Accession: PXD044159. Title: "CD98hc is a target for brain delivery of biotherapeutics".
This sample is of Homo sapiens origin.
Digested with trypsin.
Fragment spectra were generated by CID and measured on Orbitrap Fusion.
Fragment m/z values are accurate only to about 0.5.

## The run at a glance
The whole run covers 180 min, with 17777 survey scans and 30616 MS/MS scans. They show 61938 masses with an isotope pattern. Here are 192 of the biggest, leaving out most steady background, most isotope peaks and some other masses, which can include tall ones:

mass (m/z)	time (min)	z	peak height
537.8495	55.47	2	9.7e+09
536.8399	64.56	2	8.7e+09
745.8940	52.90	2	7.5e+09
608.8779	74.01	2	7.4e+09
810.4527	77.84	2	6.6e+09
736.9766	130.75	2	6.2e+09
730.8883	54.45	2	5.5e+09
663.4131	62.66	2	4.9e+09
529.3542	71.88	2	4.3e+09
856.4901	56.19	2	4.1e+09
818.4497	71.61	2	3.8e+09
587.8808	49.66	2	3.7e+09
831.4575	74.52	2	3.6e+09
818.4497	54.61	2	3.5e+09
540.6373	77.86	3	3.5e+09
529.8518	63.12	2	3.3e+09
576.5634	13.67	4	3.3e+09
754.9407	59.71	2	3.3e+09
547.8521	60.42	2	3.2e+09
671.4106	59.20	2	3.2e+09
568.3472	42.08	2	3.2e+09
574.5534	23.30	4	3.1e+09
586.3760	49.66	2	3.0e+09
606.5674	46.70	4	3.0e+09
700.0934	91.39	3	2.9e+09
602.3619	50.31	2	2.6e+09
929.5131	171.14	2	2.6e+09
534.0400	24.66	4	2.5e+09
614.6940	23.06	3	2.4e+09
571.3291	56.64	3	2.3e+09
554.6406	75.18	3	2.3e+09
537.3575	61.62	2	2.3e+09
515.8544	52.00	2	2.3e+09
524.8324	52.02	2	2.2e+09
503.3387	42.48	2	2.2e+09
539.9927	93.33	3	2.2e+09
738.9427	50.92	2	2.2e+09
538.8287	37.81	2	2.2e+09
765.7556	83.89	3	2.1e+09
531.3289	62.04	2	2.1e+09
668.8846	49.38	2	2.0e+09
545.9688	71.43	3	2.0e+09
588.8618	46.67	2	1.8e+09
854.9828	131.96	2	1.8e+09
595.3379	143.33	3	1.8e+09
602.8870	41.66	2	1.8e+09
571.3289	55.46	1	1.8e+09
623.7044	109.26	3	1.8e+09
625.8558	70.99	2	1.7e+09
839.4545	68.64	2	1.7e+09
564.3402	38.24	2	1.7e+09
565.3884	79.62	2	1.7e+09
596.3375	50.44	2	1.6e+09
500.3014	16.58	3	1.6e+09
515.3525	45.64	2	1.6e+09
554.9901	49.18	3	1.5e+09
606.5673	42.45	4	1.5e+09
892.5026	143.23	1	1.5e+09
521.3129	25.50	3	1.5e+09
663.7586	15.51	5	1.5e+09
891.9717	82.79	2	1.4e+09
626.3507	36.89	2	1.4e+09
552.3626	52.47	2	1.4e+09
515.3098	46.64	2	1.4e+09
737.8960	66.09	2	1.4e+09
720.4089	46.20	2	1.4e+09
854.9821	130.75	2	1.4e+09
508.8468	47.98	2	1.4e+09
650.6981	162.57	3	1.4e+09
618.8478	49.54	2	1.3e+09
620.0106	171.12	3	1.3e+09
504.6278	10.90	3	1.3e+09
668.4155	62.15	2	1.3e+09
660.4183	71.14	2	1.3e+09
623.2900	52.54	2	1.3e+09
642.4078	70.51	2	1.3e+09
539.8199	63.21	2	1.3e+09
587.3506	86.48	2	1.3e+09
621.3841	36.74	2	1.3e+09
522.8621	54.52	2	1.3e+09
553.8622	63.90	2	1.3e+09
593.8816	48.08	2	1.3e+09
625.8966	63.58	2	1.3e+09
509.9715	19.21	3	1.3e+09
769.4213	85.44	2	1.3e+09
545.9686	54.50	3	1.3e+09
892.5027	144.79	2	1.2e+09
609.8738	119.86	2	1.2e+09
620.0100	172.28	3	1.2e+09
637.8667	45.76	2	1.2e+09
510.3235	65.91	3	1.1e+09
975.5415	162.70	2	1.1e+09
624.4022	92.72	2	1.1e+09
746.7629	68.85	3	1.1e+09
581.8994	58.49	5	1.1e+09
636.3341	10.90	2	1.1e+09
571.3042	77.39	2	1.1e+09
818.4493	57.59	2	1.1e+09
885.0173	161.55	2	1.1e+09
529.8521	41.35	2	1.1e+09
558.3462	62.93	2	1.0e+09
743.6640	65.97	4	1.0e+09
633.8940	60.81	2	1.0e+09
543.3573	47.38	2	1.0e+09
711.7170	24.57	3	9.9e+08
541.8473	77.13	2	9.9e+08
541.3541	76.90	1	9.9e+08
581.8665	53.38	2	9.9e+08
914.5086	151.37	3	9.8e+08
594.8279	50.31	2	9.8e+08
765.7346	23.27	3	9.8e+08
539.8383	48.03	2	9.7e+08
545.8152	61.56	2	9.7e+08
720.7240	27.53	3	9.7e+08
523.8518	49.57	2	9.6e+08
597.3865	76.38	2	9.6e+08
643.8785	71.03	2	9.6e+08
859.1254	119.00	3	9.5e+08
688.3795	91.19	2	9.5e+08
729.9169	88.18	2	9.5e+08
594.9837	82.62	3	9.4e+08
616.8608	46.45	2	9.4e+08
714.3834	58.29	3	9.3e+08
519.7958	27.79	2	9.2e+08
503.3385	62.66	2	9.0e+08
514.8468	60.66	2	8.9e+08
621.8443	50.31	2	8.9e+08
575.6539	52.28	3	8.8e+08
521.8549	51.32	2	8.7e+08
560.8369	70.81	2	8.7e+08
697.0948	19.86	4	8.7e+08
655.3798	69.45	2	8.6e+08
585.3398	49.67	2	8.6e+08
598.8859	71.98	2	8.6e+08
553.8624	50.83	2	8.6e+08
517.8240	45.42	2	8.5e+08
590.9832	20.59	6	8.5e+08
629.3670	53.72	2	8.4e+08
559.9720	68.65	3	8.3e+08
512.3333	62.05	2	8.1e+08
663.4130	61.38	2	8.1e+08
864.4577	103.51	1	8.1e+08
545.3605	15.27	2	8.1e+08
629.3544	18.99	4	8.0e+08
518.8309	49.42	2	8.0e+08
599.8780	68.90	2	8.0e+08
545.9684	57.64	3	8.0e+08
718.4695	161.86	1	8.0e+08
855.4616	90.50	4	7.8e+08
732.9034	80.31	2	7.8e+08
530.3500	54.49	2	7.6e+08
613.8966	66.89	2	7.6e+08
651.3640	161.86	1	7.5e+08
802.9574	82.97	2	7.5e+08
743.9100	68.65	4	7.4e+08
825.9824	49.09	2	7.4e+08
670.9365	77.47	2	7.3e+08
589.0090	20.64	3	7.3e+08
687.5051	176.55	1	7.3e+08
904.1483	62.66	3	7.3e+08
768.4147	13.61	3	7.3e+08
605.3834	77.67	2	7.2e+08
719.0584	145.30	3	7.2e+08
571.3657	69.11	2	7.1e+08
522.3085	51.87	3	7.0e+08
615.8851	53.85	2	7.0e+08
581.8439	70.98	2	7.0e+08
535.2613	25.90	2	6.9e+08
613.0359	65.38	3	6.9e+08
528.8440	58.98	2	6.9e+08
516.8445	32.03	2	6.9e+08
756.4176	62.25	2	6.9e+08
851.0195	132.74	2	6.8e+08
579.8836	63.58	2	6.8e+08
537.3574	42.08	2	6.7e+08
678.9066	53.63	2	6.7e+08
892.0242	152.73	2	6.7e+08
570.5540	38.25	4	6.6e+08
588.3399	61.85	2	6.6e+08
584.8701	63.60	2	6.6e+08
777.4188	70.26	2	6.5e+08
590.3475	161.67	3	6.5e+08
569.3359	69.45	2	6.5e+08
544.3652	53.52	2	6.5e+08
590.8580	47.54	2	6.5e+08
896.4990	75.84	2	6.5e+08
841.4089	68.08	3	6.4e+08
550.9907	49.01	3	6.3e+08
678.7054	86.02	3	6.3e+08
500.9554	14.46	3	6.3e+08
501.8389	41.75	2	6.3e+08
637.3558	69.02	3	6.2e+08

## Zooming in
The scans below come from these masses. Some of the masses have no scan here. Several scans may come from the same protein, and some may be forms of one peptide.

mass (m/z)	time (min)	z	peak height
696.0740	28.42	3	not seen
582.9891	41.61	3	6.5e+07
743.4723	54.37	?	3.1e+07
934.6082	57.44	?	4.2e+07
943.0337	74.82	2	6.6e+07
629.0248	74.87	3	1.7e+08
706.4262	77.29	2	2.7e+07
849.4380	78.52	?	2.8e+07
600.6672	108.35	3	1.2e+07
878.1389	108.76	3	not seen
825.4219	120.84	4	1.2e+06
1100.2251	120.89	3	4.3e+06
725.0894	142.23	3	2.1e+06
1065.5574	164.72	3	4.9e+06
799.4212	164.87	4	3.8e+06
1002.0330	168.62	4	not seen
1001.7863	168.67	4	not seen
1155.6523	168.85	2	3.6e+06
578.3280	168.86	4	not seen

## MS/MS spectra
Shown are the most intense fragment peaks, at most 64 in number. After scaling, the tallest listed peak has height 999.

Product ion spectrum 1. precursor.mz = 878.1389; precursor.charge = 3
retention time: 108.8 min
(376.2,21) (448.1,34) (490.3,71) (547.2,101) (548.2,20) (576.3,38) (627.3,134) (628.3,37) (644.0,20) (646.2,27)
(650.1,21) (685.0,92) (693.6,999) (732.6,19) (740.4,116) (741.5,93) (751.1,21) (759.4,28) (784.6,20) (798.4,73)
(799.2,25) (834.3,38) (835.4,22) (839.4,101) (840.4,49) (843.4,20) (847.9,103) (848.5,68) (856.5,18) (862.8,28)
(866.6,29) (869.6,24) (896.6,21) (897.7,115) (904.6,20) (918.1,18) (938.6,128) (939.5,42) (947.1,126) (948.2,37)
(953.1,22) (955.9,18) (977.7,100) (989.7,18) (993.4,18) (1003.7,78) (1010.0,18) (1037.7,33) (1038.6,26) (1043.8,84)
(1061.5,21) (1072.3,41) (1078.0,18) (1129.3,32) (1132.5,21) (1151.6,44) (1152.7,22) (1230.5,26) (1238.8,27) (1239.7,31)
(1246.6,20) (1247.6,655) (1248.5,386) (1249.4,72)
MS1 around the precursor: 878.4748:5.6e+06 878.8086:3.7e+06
Fragment annotation: y1 (376.2); y2 (490.3); b3 (547.2); b3 13C (548.2); y8++ (576.3); y3 (627.3); y3 13C (628.3); y10-NH3++ (685.0); y10++ (693.6); y4 (740.4); y11++ (751.1); b12++ (798.4); b5 (834.3); b5 13C (835.4); y5 (839.4); y5 13C (840.4); y13++ (843.4); b13++ (847.9); b14++ (897.7); y6 (938.6); y6 13C (939.5); b15++ (947.1); b16++ (1003.7); y7 (1037.7); y7 13C (1038.6); y16++ (1043.8); b7 (1061.5); b8 (1132.5); y8 (1151.6); y8 13C (1152.7); b9-NH3 (1230.5); b9 (1247.6); b9 13C (1248.5)
Candidate: [TMT6plex]-AMDTWLNADPHNVVVLHNK[TMT6plex] - 99%
Protein: Tensin-1 (TNS1, Q9HBL0)

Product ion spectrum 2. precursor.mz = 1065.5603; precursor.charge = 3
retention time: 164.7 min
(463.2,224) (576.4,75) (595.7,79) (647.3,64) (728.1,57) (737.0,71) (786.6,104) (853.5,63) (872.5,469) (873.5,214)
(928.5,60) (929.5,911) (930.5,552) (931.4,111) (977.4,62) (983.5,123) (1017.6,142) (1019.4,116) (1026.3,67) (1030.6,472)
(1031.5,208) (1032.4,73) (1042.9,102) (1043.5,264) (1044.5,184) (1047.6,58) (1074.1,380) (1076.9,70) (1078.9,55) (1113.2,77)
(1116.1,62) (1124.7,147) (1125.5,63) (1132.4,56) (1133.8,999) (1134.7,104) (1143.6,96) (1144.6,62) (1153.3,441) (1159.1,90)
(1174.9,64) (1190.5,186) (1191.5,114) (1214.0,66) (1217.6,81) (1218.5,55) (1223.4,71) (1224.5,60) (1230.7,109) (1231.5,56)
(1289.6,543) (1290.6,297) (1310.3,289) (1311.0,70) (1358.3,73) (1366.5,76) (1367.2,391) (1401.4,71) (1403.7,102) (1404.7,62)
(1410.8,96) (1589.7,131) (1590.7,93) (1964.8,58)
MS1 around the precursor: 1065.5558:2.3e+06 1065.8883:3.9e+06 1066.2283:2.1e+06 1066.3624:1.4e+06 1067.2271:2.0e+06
Fragment annotation: y2 (463.2); y3 (576.4); b9++ (595.7); y4 (647.3); b13-H2O++ (786.6); y6 (872.5); y6 13C (873.5); y7 (929.5); b17-H2O++ (1017.6); y8 (1030.6); y8 13C (1031.5); b8 (1043.5); b8 13C (1044.5); b18-H2O++ (1074.1); b19-H2O++ or y19-NH3++ (1124.7); b19++ (1133.8); y9 (1143.6); y9 13C (1144.6); b20-H2O++ (1153.3); b9 (1190.5); b9 13C (1191.5); y10 (1230.7); y10 13C (1231.5); b10 (1289.6); b10 13C (1290.6); b23++ (1310.3); b24++ (1366.5); b25-H2O++ (1401.4); b11 (1403.7); b11 13C (1404.7); b13 (1589.7); b13 13C (1590.7); b16 (1964.8)
Candidate: [TMT6plex]-QGAAC[Carbamidomethyl]NVLFVNSVDMESLTGPQAISK[TMT6plex] - 99%
Protein: Tensin-1 (TNS1, Q9HBL0)

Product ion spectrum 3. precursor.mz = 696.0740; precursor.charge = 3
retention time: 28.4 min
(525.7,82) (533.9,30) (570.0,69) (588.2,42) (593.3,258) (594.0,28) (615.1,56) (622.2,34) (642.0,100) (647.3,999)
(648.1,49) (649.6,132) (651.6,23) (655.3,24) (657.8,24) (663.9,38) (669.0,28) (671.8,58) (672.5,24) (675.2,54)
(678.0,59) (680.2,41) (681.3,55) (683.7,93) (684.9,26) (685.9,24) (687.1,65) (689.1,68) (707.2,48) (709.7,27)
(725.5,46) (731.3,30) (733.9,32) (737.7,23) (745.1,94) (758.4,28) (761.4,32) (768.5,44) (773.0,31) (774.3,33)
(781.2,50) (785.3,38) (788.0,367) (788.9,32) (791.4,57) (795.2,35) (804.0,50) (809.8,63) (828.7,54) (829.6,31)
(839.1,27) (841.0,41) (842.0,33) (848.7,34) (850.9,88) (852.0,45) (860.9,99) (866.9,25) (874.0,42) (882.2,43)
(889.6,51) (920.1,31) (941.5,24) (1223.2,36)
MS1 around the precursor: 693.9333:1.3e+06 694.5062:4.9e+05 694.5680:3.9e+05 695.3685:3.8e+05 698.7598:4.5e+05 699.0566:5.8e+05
Fragment annotation: none
Candidate: none found

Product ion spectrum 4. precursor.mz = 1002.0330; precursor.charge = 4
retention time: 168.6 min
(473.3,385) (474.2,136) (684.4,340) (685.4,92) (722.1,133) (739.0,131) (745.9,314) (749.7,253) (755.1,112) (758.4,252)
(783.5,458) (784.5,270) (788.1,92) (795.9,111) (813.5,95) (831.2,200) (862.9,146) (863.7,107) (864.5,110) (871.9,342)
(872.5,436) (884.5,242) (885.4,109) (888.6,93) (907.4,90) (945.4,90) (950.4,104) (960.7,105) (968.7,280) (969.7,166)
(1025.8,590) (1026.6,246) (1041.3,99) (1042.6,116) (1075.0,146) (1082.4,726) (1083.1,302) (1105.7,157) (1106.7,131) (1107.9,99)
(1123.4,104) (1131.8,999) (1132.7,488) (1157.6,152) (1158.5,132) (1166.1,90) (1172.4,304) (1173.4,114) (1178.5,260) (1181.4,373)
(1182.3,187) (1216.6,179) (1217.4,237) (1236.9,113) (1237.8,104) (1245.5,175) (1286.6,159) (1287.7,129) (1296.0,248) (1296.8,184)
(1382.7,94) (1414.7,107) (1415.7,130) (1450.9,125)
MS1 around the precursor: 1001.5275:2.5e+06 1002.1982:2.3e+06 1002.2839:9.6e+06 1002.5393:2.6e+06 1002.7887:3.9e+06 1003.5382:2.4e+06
Fragment annotation: y2 (473.3); y2 13C (474.2); b5 (684.4); b5 13C (685.4); y11++ (739.0); b6 (783.5); b6 13C (784.5); y13++ or y20+++ (831.2); b7 (884.5); b7 13C (885.4); y14++ (888.6); y22+++ (907.4); y23+++ (950.4); y16++ (1025.8); b9 (1042.6); y17++ (1082.4); y8 (1105.7); y8 13C (1106.7); y18++ (1131.8); b10 (1157.6); b10 13C (1158.5); y19++ (1181.4); b11 (1286.6); b11 13C (1287.7); b12 (1414.7); b25++ (1450.9)
Candidate: [TMT6plex]-AVGNIVTGTDEQTQVVLN[Deamidated]C[Carbamidomethyl]DALSHFPALLTHPK[TMT6plex] - 45%; or [TMT6plex]-AVGNIVTGTDEQTQ[Deamidated]VVLNC[Carbamidomethyl]DALSHFPALLTHPK[TMT6plex] - 25%; or [TMT6plex]-AVGNIVTGTDEQTQVVLNC[Carbamidomethyl]DALSHFPALLTHPK[TMT6plex] picked at isotope +1 - 10%; or [TMT6plex]-AVGNIVTGTDEQ[Deamidated]TQVVLNC[Carbamidomethyl]DALSHFPALLTHPK[TMT6plex] - 5%
Protein: Importin subunit alpha-3 (KPNA4, O00629)

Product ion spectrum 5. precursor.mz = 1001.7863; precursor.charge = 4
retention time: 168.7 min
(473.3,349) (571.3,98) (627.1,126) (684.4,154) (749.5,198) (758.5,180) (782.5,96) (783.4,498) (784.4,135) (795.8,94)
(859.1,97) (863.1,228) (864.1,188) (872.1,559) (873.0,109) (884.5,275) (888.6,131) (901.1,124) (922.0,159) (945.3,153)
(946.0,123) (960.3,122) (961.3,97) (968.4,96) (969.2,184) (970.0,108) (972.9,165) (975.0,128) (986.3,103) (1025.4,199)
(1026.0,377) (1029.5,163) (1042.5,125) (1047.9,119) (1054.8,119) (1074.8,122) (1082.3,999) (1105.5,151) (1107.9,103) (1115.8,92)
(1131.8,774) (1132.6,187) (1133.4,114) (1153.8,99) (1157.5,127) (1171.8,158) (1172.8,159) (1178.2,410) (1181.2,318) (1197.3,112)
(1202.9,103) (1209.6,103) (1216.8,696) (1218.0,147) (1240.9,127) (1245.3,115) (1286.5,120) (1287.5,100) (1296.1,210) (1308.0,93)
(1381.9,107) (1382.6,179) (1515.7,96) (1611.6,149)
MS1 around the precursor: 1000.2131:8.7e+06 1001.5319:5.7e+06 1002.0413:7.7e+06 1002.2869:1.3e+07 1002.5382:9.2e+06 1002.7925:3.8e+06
Fragment annotation: y2 (473.3); b4 (571.3); y9++ (627.1); b5 (684.4); b6 (783.4); b6 13C (784.4); b15++ (872.1); b7 (884.5); y14++ (888.6); y16++ or b9-NH3 (1025.4); b9 (1042.5); y27+++ (1074.8); y17++ (1082.3); y8 (1105.5); y18++ (1131.8); b10 (1157.5); b20++ or y19-NH3++ (1172.8); b31+++ (1178.2); y19++ (1181.2); y20++ (1245.3); b11 (1286.5); b11 13C (1287.5); y21++ (1296.1); b23++ (1308.0); b13 (1515.7); y27++ (1611.6)
Candidate: [TMT6plex]-AVGNIVTGTDEQTQVVLNC[Carbamidomethyl]DALSHFPALLTHPK[TMT6plex] - 99%
Protein: Importin subunit alpha-3 (KPNA4, O00629)

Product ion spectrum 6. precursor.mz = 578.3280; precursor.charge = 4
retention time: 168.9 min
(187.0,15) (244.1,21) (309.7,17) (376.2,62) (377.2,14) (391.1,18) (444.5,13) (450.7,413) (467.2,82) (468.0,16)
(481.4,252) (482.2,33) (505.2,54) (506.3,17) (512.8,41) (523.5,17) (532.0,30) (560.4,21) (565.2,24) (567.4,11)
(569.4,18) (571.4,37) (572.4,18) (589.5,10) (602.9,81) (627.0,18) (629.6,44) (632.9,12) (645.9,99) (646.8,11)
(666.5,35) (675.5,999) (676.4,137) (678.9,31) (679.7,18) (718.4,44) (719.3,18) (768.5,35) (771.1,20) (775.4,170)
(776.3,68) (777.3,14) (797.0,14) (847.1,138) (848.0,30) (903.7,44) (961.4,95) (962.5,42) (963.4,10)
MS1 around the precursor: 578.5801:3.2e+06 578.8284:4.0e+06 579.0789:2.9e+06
Fragment annotation: y1 (376.2); y1 13C (377.2); y10+++ (450.7); b6++ (481.4); y2 (505.2); y2 13C (506.3); y8-H2O++ (560.4); b3 (571.4); b3 13C (572.4); y10-H2O++ (666.5); y10++ (675.5); b4 (718.4); b4 13C (719.3); b5 (775.4); b5 13C (776.3); b13++ (847.1); b14++ (903.7); b6 (961.4); b6 13C (962.5)
Candidate: [TMT6plex]-VLEFGWPDLHTPALEK[TMT6plex] - 99%
Protein: Tensin-1 (TNS1, Q9HBL0)

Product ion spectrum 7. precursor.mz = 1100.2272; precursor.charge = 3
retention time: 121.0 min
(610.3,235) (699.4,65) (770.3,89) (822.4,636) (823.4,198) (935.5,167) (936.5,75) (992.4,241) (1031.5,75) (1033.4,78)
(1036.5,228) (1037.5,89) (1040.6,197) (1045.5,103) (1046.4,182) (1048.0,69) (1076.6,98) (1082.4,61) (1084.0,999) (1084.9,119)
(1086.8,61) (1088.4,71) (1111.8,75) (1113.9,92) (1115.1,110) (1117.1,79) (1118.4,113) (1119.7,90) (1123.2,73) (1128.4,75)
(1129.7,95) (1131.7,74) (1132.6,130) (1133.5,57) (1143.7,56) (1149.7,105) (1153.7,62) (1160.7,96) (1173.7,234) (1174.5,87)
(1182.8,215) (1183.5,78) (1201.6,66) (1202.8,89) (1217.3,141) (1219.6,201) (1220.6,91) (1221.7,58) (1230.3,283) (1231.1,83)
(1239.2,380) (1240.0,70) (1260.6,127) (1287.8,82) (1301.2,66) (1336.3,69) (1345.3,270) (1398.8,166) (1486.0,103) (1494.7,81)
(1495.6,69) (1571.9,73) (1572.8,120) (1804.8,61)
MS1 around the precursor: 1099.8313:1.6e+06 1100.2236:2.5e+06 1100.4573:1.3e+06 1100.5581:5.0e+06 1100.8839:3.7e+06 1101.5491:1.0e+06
Fragment annotation: y3 (610.3); b5 (699.4); b6 (770.3); y5 (822.4); y5 13C (823.4); y6 (935.5); y6 13C (936.5); y17++ (992.4); y18-H2O++ (1031.5); y7 (1036.5); y7 13C (1037.5); y18++ (1040.6); b9 (1045.5); y19++ (1084.0); b22-H2O++ (1123.2); b10 (1132.6); b10 13C (1133.5); y8 or b23-H2O++ (1173.7); b23++ (1182.8); b11-H2O (1201.6); b11 (1219.6); b11 13C (1220.6); b24-H2O++ (1230.3); b24++ (1239.2); y9 (1260.6); b25++ (1287.8); b26++ (1345.3); y26++ (1398.8); y28++ (1486.0); y11 (1494.7); y11 13C (1495.6); b18 (1804.8)
Candidate: [TMT6plex]-VSSPVASGMSSPSGGSTVSFSHTLPDFSK[TMT6plex] - 99%
Protein: Tensin-1 (TNS1, Q9HBL0)

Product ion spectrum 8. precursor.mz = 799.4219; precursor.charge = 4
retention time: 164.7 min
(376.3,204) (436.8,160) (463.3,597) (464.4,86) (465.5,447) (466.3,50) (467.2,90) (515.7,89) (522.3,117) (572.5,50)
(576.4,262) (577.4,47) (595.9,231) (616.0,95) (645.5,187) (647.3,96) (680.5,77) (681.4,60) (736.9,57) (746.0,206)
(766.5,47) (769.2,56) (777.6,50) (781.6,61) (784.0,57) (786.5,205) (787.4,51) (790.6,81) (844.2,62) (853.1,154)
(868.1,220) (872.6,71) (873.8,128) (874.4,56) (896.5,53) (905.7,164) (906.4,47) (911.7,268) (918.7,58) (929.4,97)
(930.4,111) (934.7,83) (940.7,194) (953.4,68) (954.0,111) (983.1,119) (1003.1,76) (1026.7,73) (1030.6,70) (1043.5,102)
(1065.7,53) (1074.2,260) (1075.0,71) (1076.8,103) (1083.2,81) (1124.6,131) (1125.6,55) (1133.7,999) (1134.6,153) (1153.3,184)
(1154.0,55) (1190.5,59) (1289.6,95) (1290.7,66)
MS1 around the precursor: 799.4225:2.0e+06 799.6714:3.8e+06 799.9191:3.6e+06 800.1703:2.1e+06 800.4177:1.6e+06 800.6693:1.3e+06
Same neutral mass as scan 2, in a different charge state and at about the same time. Shared peaks include scan 2's b10, b19++, y2, y3, y4, y6, y7 and y8.
Fragment annotation: y1 (376.3); y6++ (436.8); y2 (463.3); y2 13C (464.4); y7++ (465.5); y9++ (572.5); y3 (576.4); y3 13C (577.4); y10++ (616.0); b10++ (645.5); y4 (647.3); y11++ (680.5); y12++ or b12++ (746.0); b13-H2O++ (786.5); y14++ or b14++ (853.1); y6 (872.6); y15++ (896.5); b15++ (918.7); y7 (929.4); b7 (930.4); y16++ (954.0); b16++ (983.1); y17++ (1003.1); y8 (1030.6); b8 (1043.5); b18-H2O++ (1074.2); y18++ (1076.8); b18++ (1083.2); b19++ (1133.7); b20-H2O++ (1153.3); b9 (1190.5); b10 (1289.6); b10 13C (1290.7)
Candidate: [TMT6plex]-QGAAC[Carbamidomethyl]NVLFVNSVDMESLTGPQAISK[TMT6plex] - 99%
Protein: Tensin-1 (TNS1, Q9HBL0)

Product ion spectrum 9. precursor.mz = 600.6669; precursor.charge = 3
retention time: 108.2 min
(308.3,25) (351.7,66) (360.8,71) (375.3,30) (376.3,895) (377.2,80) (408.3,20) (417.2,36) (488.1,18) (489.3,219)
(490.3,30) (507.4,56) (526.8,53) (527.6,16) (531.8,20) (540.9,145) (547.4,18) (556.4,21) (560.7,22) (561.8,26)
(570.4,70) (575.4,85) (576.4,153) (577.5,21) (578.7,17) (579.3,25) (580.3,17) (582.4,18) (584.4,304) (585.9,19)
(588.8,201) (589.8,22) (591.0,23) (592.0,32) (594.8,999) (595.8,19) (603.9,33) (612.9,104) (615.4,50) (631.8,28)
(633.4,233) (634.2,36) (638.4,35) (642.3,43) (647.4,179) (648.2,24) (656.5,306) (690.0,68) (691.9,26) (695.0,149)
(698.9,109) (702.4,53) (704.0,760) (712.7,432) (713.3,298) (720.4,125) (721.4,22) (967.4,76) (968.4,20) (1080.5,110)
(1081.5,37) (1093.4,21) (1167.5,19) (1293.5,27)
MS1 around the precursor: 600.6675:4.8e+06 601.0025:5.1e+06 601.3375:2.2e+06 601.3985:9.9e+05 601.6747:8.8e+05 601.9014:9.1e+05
Fragment annotation: y5++ (360.8); y1 (376.3); y1 13C (377.2); y2 (489.3); y2 13C (490.3); b9-H2O++ (531.8); b9++ (540.9); b10-H2O++ (575.4); y3 (576.4); y3 13C (577.5); b10++ (584.4); p-H2O+++ (594.8); b11++ (612.9); y4-H2O (615.4); y4 (633.4); y4 13C (634.2); b12-H2O++ (647.4); b12++ (656.5); y11-H2O++ (691.9); y5-H2O (702.4); b13-H2O++ (704.0); b13++ (712.7); y5 (720.4); y5 13C (721.4); b8 (967.4); b8 13C (968.4); b9 (1080.5); b9 13C (1081.5); b10 (1167.5)
Candidate: YVHYFSGLLSGSIK[TMT6plex] - 85%; or anything else - 15%
Protein: Tensin-1 (TNS1, Q9HBL0)

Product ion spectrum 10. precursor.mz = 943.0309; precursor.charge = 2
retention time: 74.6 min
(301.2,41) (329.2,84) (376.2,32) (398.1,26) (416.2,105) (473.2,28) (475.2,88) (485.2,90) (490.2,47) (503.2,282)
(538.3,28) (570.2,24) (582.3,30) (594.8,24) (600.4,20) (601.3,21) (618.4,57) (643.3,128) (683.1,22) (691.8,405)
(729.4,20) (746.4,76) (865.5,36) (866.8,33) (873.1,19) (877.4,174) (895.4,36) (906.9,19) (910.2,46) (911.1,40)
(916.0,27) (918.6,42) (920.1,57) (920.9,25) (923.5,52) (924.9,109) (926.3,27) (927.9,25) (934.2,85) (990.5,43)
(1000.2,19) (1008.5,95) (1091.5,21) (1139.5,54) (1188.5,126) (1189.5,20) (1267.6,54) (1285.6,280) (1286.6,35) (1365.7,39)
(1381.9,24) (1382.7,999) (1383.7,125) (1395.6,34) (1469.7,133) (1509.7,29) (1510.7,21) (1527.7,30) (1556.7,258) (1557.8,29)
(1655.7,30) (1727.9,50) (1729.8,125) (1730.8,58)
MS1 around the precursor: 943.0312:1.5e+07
Fragment annotation: a1 (301.2); b1 (329.2); y1 (376.2); b2-H2O (398.1); b2 (416.2); y2-NH3 (473.2); a3 (475.2); b3-H2O (485.2); y2 (490.2); b3 (503.2); b4-H2O (582.3); y8++ (594.8); y3-NH3 (601.3); y3 (618.4); y9++ (643.3); y10++ (691.8); y4 (746.4); y5 or b7-H2O (877.4); b7 (895.4); p-H2O++ (934.2); b8 (1008.5); y7 (1091.5); b9 (1139.5); y8 (1188.5); y8 13C (1189.5); y9 (1285.6); y9 13C (1286.6); y10-NH3 (1365.7); y10 (1382.7); y10 13C (1383.7); b11 (1395.6); y11 (1469.7); b12 (1509.7); b12 13C (1510.7); y12 (1556.7); y12 13C (1557.8)
Candidate: [TMT6plex]-VSSPPPTIMQQNK[TMT6plex] - 99%
Protein: Tensin-1 (TNS1, Q9HBL0)

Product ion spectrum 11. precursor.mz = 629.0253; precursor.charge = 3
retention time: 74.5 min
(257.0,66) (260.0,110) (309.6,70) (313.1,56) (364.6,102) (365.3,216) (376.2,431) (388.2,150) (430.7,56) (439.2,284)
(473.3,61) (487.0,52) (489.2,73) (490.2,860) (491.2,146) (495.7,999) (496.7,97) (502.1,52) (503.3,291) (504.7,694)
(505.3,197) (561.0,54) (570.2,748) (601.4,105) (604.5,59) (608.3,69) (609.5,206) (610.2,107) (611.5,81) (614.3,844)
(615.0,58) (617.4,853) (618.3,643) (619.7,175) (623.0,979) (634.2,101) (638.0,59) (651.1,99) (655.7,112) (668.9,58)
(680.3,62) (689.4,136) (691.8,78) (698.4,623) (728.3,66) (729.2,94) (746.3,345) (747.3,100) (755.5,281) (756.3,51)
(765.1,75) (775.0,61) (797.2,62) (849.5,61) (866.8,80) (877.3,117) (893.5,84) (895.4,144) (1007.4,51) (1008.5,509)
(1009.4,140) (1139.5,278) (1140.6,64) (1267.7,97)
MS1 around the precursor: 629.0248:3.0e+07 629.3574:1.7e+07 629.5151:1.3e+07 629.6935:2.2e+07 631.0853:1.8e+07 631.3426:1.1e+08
The same neutral mass as scan 10, in a different charge state and at about the same time. The peaks in common include that scan's b7, b8, b9, y1, y2, y3, y4 and y10++.
Fragment annotation: y3++ (309.6); y1 (376.2); a2 (388.2); y5++ or b7-H2O++ (439.2); y2 (490.2); y2 13C (491.2); y6++ (495.7); b3 (503.3); b8++ (504.7); b9++ (570.2); y3 (618.3); p-H2O+++ (623.0); b10++ or y9-H2O++ (634.2); b11-H2O++ (689.4); y10++ (691.8); b11++ (698.4); y4-H2O (728.3); y4-NH3 (729.2); y4 (746.3); y4 13C (747.3); b12++ (755.5); y5 (877.3); b7 (895.4); b8 (1008.5); b8 13C (1009.4); b9 (1139.5); b9 13C (1140.6); b10 or y9-H2O (1267.7)
Candidate: [TMT6plex]-VSSPPPTIMQQNK[TMT6plex] - 99%
Protein: Tensin-1 (TNS1, Q9HBL0)

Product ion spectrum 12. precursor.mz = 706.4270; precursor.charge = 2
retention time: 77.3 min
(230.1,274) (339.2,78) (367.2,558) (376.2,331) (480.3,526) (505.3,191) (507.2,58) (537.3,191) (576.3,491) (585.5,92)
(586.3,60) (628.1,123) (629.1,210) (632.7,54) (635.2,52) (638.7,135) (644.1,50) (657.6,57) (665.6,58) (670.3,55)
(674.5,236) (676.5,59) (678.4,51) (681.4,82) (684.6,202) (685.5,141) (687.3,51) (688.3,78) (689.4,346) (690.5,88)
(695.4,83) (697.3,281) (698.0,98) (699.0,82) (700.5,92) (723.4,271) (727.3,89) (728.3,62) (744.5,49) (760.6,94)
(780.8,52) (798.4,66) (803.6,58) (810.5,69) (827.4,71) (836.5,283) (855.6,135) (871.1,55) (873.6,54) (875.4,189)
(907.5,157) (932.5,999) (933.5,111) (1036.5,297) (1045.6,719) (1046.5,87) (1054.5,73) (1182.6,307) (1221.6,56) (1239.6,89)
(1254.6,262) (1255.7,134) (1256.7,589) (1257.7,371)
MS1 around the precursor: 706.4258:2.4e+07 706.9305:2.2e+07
Fragment annotation: a1 (339.2); b1 (367.2); y1 (376.2); b2 (480.3); y2 (505.3); b3 (537.3); y3 (576.3); y4 (689.4); y4 13C (690.5); a4 (695.4); p-H2O++ (697.3); b4 (723.4); b5 (836.5); y5 (875.4); b6 (907.5); y6 (932.5); y6 13C (933.5); b7 (1036.5); y7 (1045.6); y7 13C (1046.5)
Candidate: [TMT6plex]-HLGWLAEK[TMT6plex] - 99%
Protein: Beta-1-syntrophin (SNTB1, Q13884)

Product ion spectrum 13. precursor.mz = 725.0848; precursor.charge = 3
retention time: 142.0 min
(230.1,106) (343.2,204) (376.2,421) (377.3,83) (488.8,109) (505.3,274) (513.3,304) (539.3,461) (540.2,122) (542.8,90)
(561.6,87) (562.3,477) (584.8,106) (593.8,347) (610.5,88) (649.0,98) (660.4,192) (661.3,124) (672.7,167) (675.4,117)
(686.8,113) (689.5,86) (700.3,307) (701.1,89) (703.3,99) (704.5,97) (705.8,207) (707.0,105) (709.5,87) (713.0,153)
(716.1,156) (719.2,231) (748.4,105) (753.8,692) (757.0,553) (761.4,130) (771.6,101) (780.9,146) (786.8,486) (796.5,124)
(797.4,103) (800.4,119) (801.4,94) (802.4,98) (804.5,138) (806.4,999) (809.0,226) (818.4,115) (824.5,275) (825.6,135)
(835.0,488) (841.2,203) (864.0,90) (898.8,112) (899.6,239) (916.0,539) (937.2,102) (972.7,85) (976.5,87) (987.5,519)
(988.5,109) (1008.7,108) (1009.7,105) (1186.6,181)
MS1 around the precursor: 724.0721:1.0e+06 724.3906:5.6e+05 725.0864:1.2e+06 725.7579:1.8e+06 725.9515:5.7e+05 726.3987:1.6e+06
Fragment annotation: b1 (343.2); y1 (376.2); y1 13C (377.3); y6++ (488.8); y2 (513.3); b3 (539.3); b3 13C (540.2); b8++ (542.8); y8++ (593.8); b4 (610.5); y3 (660.4); y9++ (675.4); p-H2O+++ (719.2); b12-H2O++ (748.4); y4 (761.4); a6 (796.5); b6-H2O (806.4); y12++ (818.4); b6 (824.5); b6 13C (825.6); b14++ (899.6); y14++ (916.0); y6 (976.5); b7 (987.5); b7 13C (988.5); y8 (1186.6)
Candidate: [TMT6plex]-LPVADVYPLSQTFHK[TMT6plex] - 99%
Protein: ATP-binding cassette sub-family A member 6 (ABCA6, Q8N139)

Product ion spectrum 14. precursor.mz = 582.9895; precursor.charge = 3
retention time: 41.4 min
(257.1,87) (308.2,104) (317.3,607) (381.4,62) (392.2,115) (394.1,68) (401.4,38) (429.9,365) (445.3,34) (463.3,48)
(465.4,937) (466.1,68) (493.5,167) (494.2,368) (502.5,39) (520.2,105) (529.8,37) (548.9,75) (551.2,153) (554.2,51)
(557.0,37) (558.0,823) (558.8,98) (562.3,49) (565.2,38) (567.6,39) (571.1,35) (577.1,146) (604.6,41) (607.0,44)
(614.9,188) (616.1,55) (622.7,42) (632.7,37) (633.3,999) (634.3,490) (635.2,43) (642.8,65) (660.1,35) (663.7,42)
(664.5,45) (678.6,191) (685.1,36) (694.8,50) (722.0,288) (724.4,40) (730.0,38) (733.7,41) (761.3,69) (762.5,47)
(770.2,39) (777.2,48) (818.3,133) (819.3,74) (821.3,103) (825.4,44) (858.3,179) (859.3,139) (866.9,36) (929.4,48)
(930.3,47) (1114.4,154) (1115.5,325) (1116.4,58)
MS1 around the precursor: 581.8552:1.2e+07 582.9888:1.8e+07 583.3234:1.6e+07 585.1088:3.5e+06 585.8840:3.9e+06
Fragment annotation: y3++ (317.3); y5++ (429.9); b6++ (445.3); b7++ or y6++ (493.5); y7-H2O++ (520.2); b8++ (558.0); p-H2O+++ (577.1); y3 (633.3); y3 13C (634.3); y5 (858.3); b8 (1114.4)
Candidate: [TMT6plex]-M[Oxidation]SPEAQPQRTK[TMT6plex] - 80%; or anything else - 20%
Protein: Isoform 3 of Pyruvate kinase PKM (PKM, P14618-3), if the peptide is right

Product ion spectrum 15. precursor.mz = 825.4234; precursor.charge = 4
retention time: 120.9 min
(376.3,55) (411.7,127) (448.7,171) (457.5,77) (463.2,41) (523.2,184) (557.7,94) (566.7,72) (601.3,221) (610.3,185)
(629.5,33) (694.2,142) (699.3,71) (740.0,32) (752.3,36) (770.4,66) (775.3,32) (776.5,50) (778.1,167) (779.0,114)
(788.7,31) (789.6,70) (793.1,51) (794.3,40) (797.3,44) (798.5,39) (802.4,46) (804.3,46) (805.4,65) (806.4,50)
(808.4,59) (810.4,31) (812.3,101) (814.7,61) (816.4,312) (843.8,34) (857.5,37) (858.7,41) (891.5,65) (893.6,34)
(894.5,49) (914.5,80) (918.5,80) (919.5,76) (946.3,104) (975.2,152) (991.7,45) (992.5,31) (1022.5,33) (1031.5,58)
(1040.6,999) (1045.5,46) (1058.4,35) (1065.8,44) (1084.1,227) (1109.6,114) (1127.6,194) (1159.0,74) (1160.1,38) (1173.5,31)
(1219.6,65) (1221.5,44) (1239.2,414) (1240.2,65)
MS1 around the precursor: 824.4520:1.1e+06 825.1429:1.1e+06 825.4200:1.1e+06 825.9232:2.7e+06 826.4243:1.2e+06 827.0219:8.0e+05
Same neutral mass as scan 7, at another charge and at about the same time. The peaks in common include that scan's b5, b6, b9, b11, b24++, y3, y18++ and y19++.
Fragment annotation: y1 (376.3); y5++ (411.7); y2 (463.2); b9++ (523.2); y3 (610.3); y18+++ (694.2); b5 (699.3); b6 (770.4); y5-NH3 (805.4); b7 (857.5); y14++ (891.5); b8 (914.5); b19++ (946.3); y18++ (1040.6); b9 (1045.5); y19++ (1084.1); y20++ (1127.6); b11 (1219.6); b24++ (1239.2)
Candidate: [TMT6plex]-VSSPVASGMSSPSGGSTVSFSHTLPDFSK[TMT6plex] - 99%
Protein: Tensin-1 (TNS1, Q9HBL0)

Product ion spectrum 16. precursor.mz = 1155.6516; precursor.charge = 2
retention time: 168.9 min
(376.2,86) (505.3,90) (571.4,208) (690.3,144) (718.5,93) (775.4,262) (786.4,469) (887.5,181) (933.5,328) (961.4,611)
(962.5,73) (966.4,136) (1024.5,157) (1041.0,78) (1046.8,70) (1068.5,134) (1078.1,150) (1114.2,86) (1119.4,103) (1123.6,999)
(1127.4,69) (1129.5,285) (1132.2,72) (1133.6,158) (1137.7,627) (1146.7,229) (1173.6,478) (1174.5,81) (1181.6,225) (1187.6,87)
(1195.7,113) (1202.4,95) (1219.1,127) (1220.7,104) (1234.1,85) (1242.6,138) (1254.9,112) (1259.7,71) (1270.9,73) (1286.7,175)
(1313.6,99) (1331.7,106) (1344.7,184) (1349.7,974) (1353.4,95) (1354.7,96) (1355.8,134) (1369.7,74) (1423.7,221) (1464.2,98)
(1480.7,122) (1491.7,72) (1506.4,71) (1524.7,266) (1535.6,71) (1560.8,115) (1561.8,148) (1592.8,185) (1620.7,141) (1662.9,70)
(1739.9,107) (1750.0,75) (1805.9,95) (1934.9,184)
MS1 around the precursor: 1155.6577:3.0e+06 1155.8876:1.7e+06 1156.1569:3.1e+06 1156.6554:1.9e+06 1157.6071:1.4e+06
The same neutral mass as scan 6, at another charge and at about the same time. Recurring here: scan 6's b3, b4, b5, b6, y1 and y2.
Fragment annotation: y1 (376.2); y2 (505.3); b3 (571.4); a4 (690.3); b4 (718.5); b5 (775.4); y5 (786.4); y6 (887.5); a6 (933.5); b6 (961.4); b6 13C (962.5); y7 (1024.5); y8 (1137.7); p-H2O++ (1146.7); b8 (1173.6); b8 13C (1174.5); b9 (1286.7); y10-H2O (1331.7); y10 (1349.7); b10 (1423.7); b11 (1524.7); y12 (1592.8); y13 (1739.9); b14 (1805.9); b15 (1934.9)
Candidate: [TMT6plex]-VLEFGWPDLHTPALEK[TMT6plex] - 99%
Protein: Tensin-1 (TNS1, Q9HBL0)

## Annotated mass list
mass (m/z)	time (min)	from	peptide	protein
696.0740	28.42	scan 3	unlabelled	-
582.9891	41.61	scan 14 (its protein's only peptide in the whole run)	[TMT6plex]-M[Oxidation]SPEAQPQRTK[TMT6plex] (uncertain)	PKM, if the peptide is right (rests on one peptide)
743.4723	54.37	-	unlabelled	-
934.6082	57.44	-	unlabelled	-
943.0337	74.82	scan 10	[TMT6plex]-VSSPPPTIMQQNK[TMT6plex]	TNS1
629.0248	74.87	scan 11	[TMT6plex]-VSSPPPTIMQQNK[TMT6plex]	TNS1
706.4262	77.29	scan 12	[TMT6plex]-HLGWLAEK[TMT6plex]	SNTB1
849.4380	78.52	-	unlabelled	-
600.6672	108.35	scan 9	YVHYFSGLLSGSIK[TMT6plex]	TNS1
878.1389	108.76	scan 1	[TMT6plex]-AMDTWLNADPHNVVVLHNK[TMT6plex]	TNS1
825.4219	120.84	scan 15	[TMT6plex]-VSSPVASGMSSPSGGSTVSFSHTLPDFSK[TMT6plex]	TNS1
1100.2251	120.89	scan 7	[TMT6plex]-VSSPVASGMSSPSGGSTVSFSHTLPDFSK[TMT6plex]	TNS1
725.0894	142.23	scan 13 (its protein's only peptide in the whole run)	[TMT6plex]-LPVADVYPLSQTFHK[TMT6plex]	ABCA6 (rests on one peptide)
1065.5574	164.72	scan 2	[TMT6plex]-QGAAC[Carbamidomethyl]NVLFVNSVDMESLTGPQAISK[TMT6plex]	TNS1
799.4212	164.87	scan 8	[TMT6plex]-QGAAC[Carbamidomethyl]NVLFVNSVDMESLTGPQAISK[TMT6plex]	TNS1
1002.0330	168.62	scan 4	[TMT6plex]-AVGNIVTGTDEQTQVVLN[Deamidated]C[Carbamidomethyl]DALSHFPALLTHPK[TMT6plex] (modification uncertain)	KPNA4
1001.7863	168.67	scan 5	[TMT6plex]-AVGNIVTGTDEQTQVVLNC[Carbamidomethyl]DALSHFPALLTHPK[TMT6plex]	KPNA4
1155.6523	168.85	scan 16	[TMT6plex]-VLEFGWPDLHTPALEK[TMT6plex]	TNS1
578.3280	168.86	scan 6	[TMT6plex]-VLEFGWPDLHTPALEK[TMT6plex]	TNS1

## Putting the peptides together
- Scans 1, 2, 6, 7, 8, 9, 10, 11, 15 and 16: 6 peptides of Tensin-1 (TNS1, Q9HBL0). These scans cover residues 199-214, 221-239, 290-303, 1515-1543, 1607-1619 and 1699-1724 of its 1839 residues.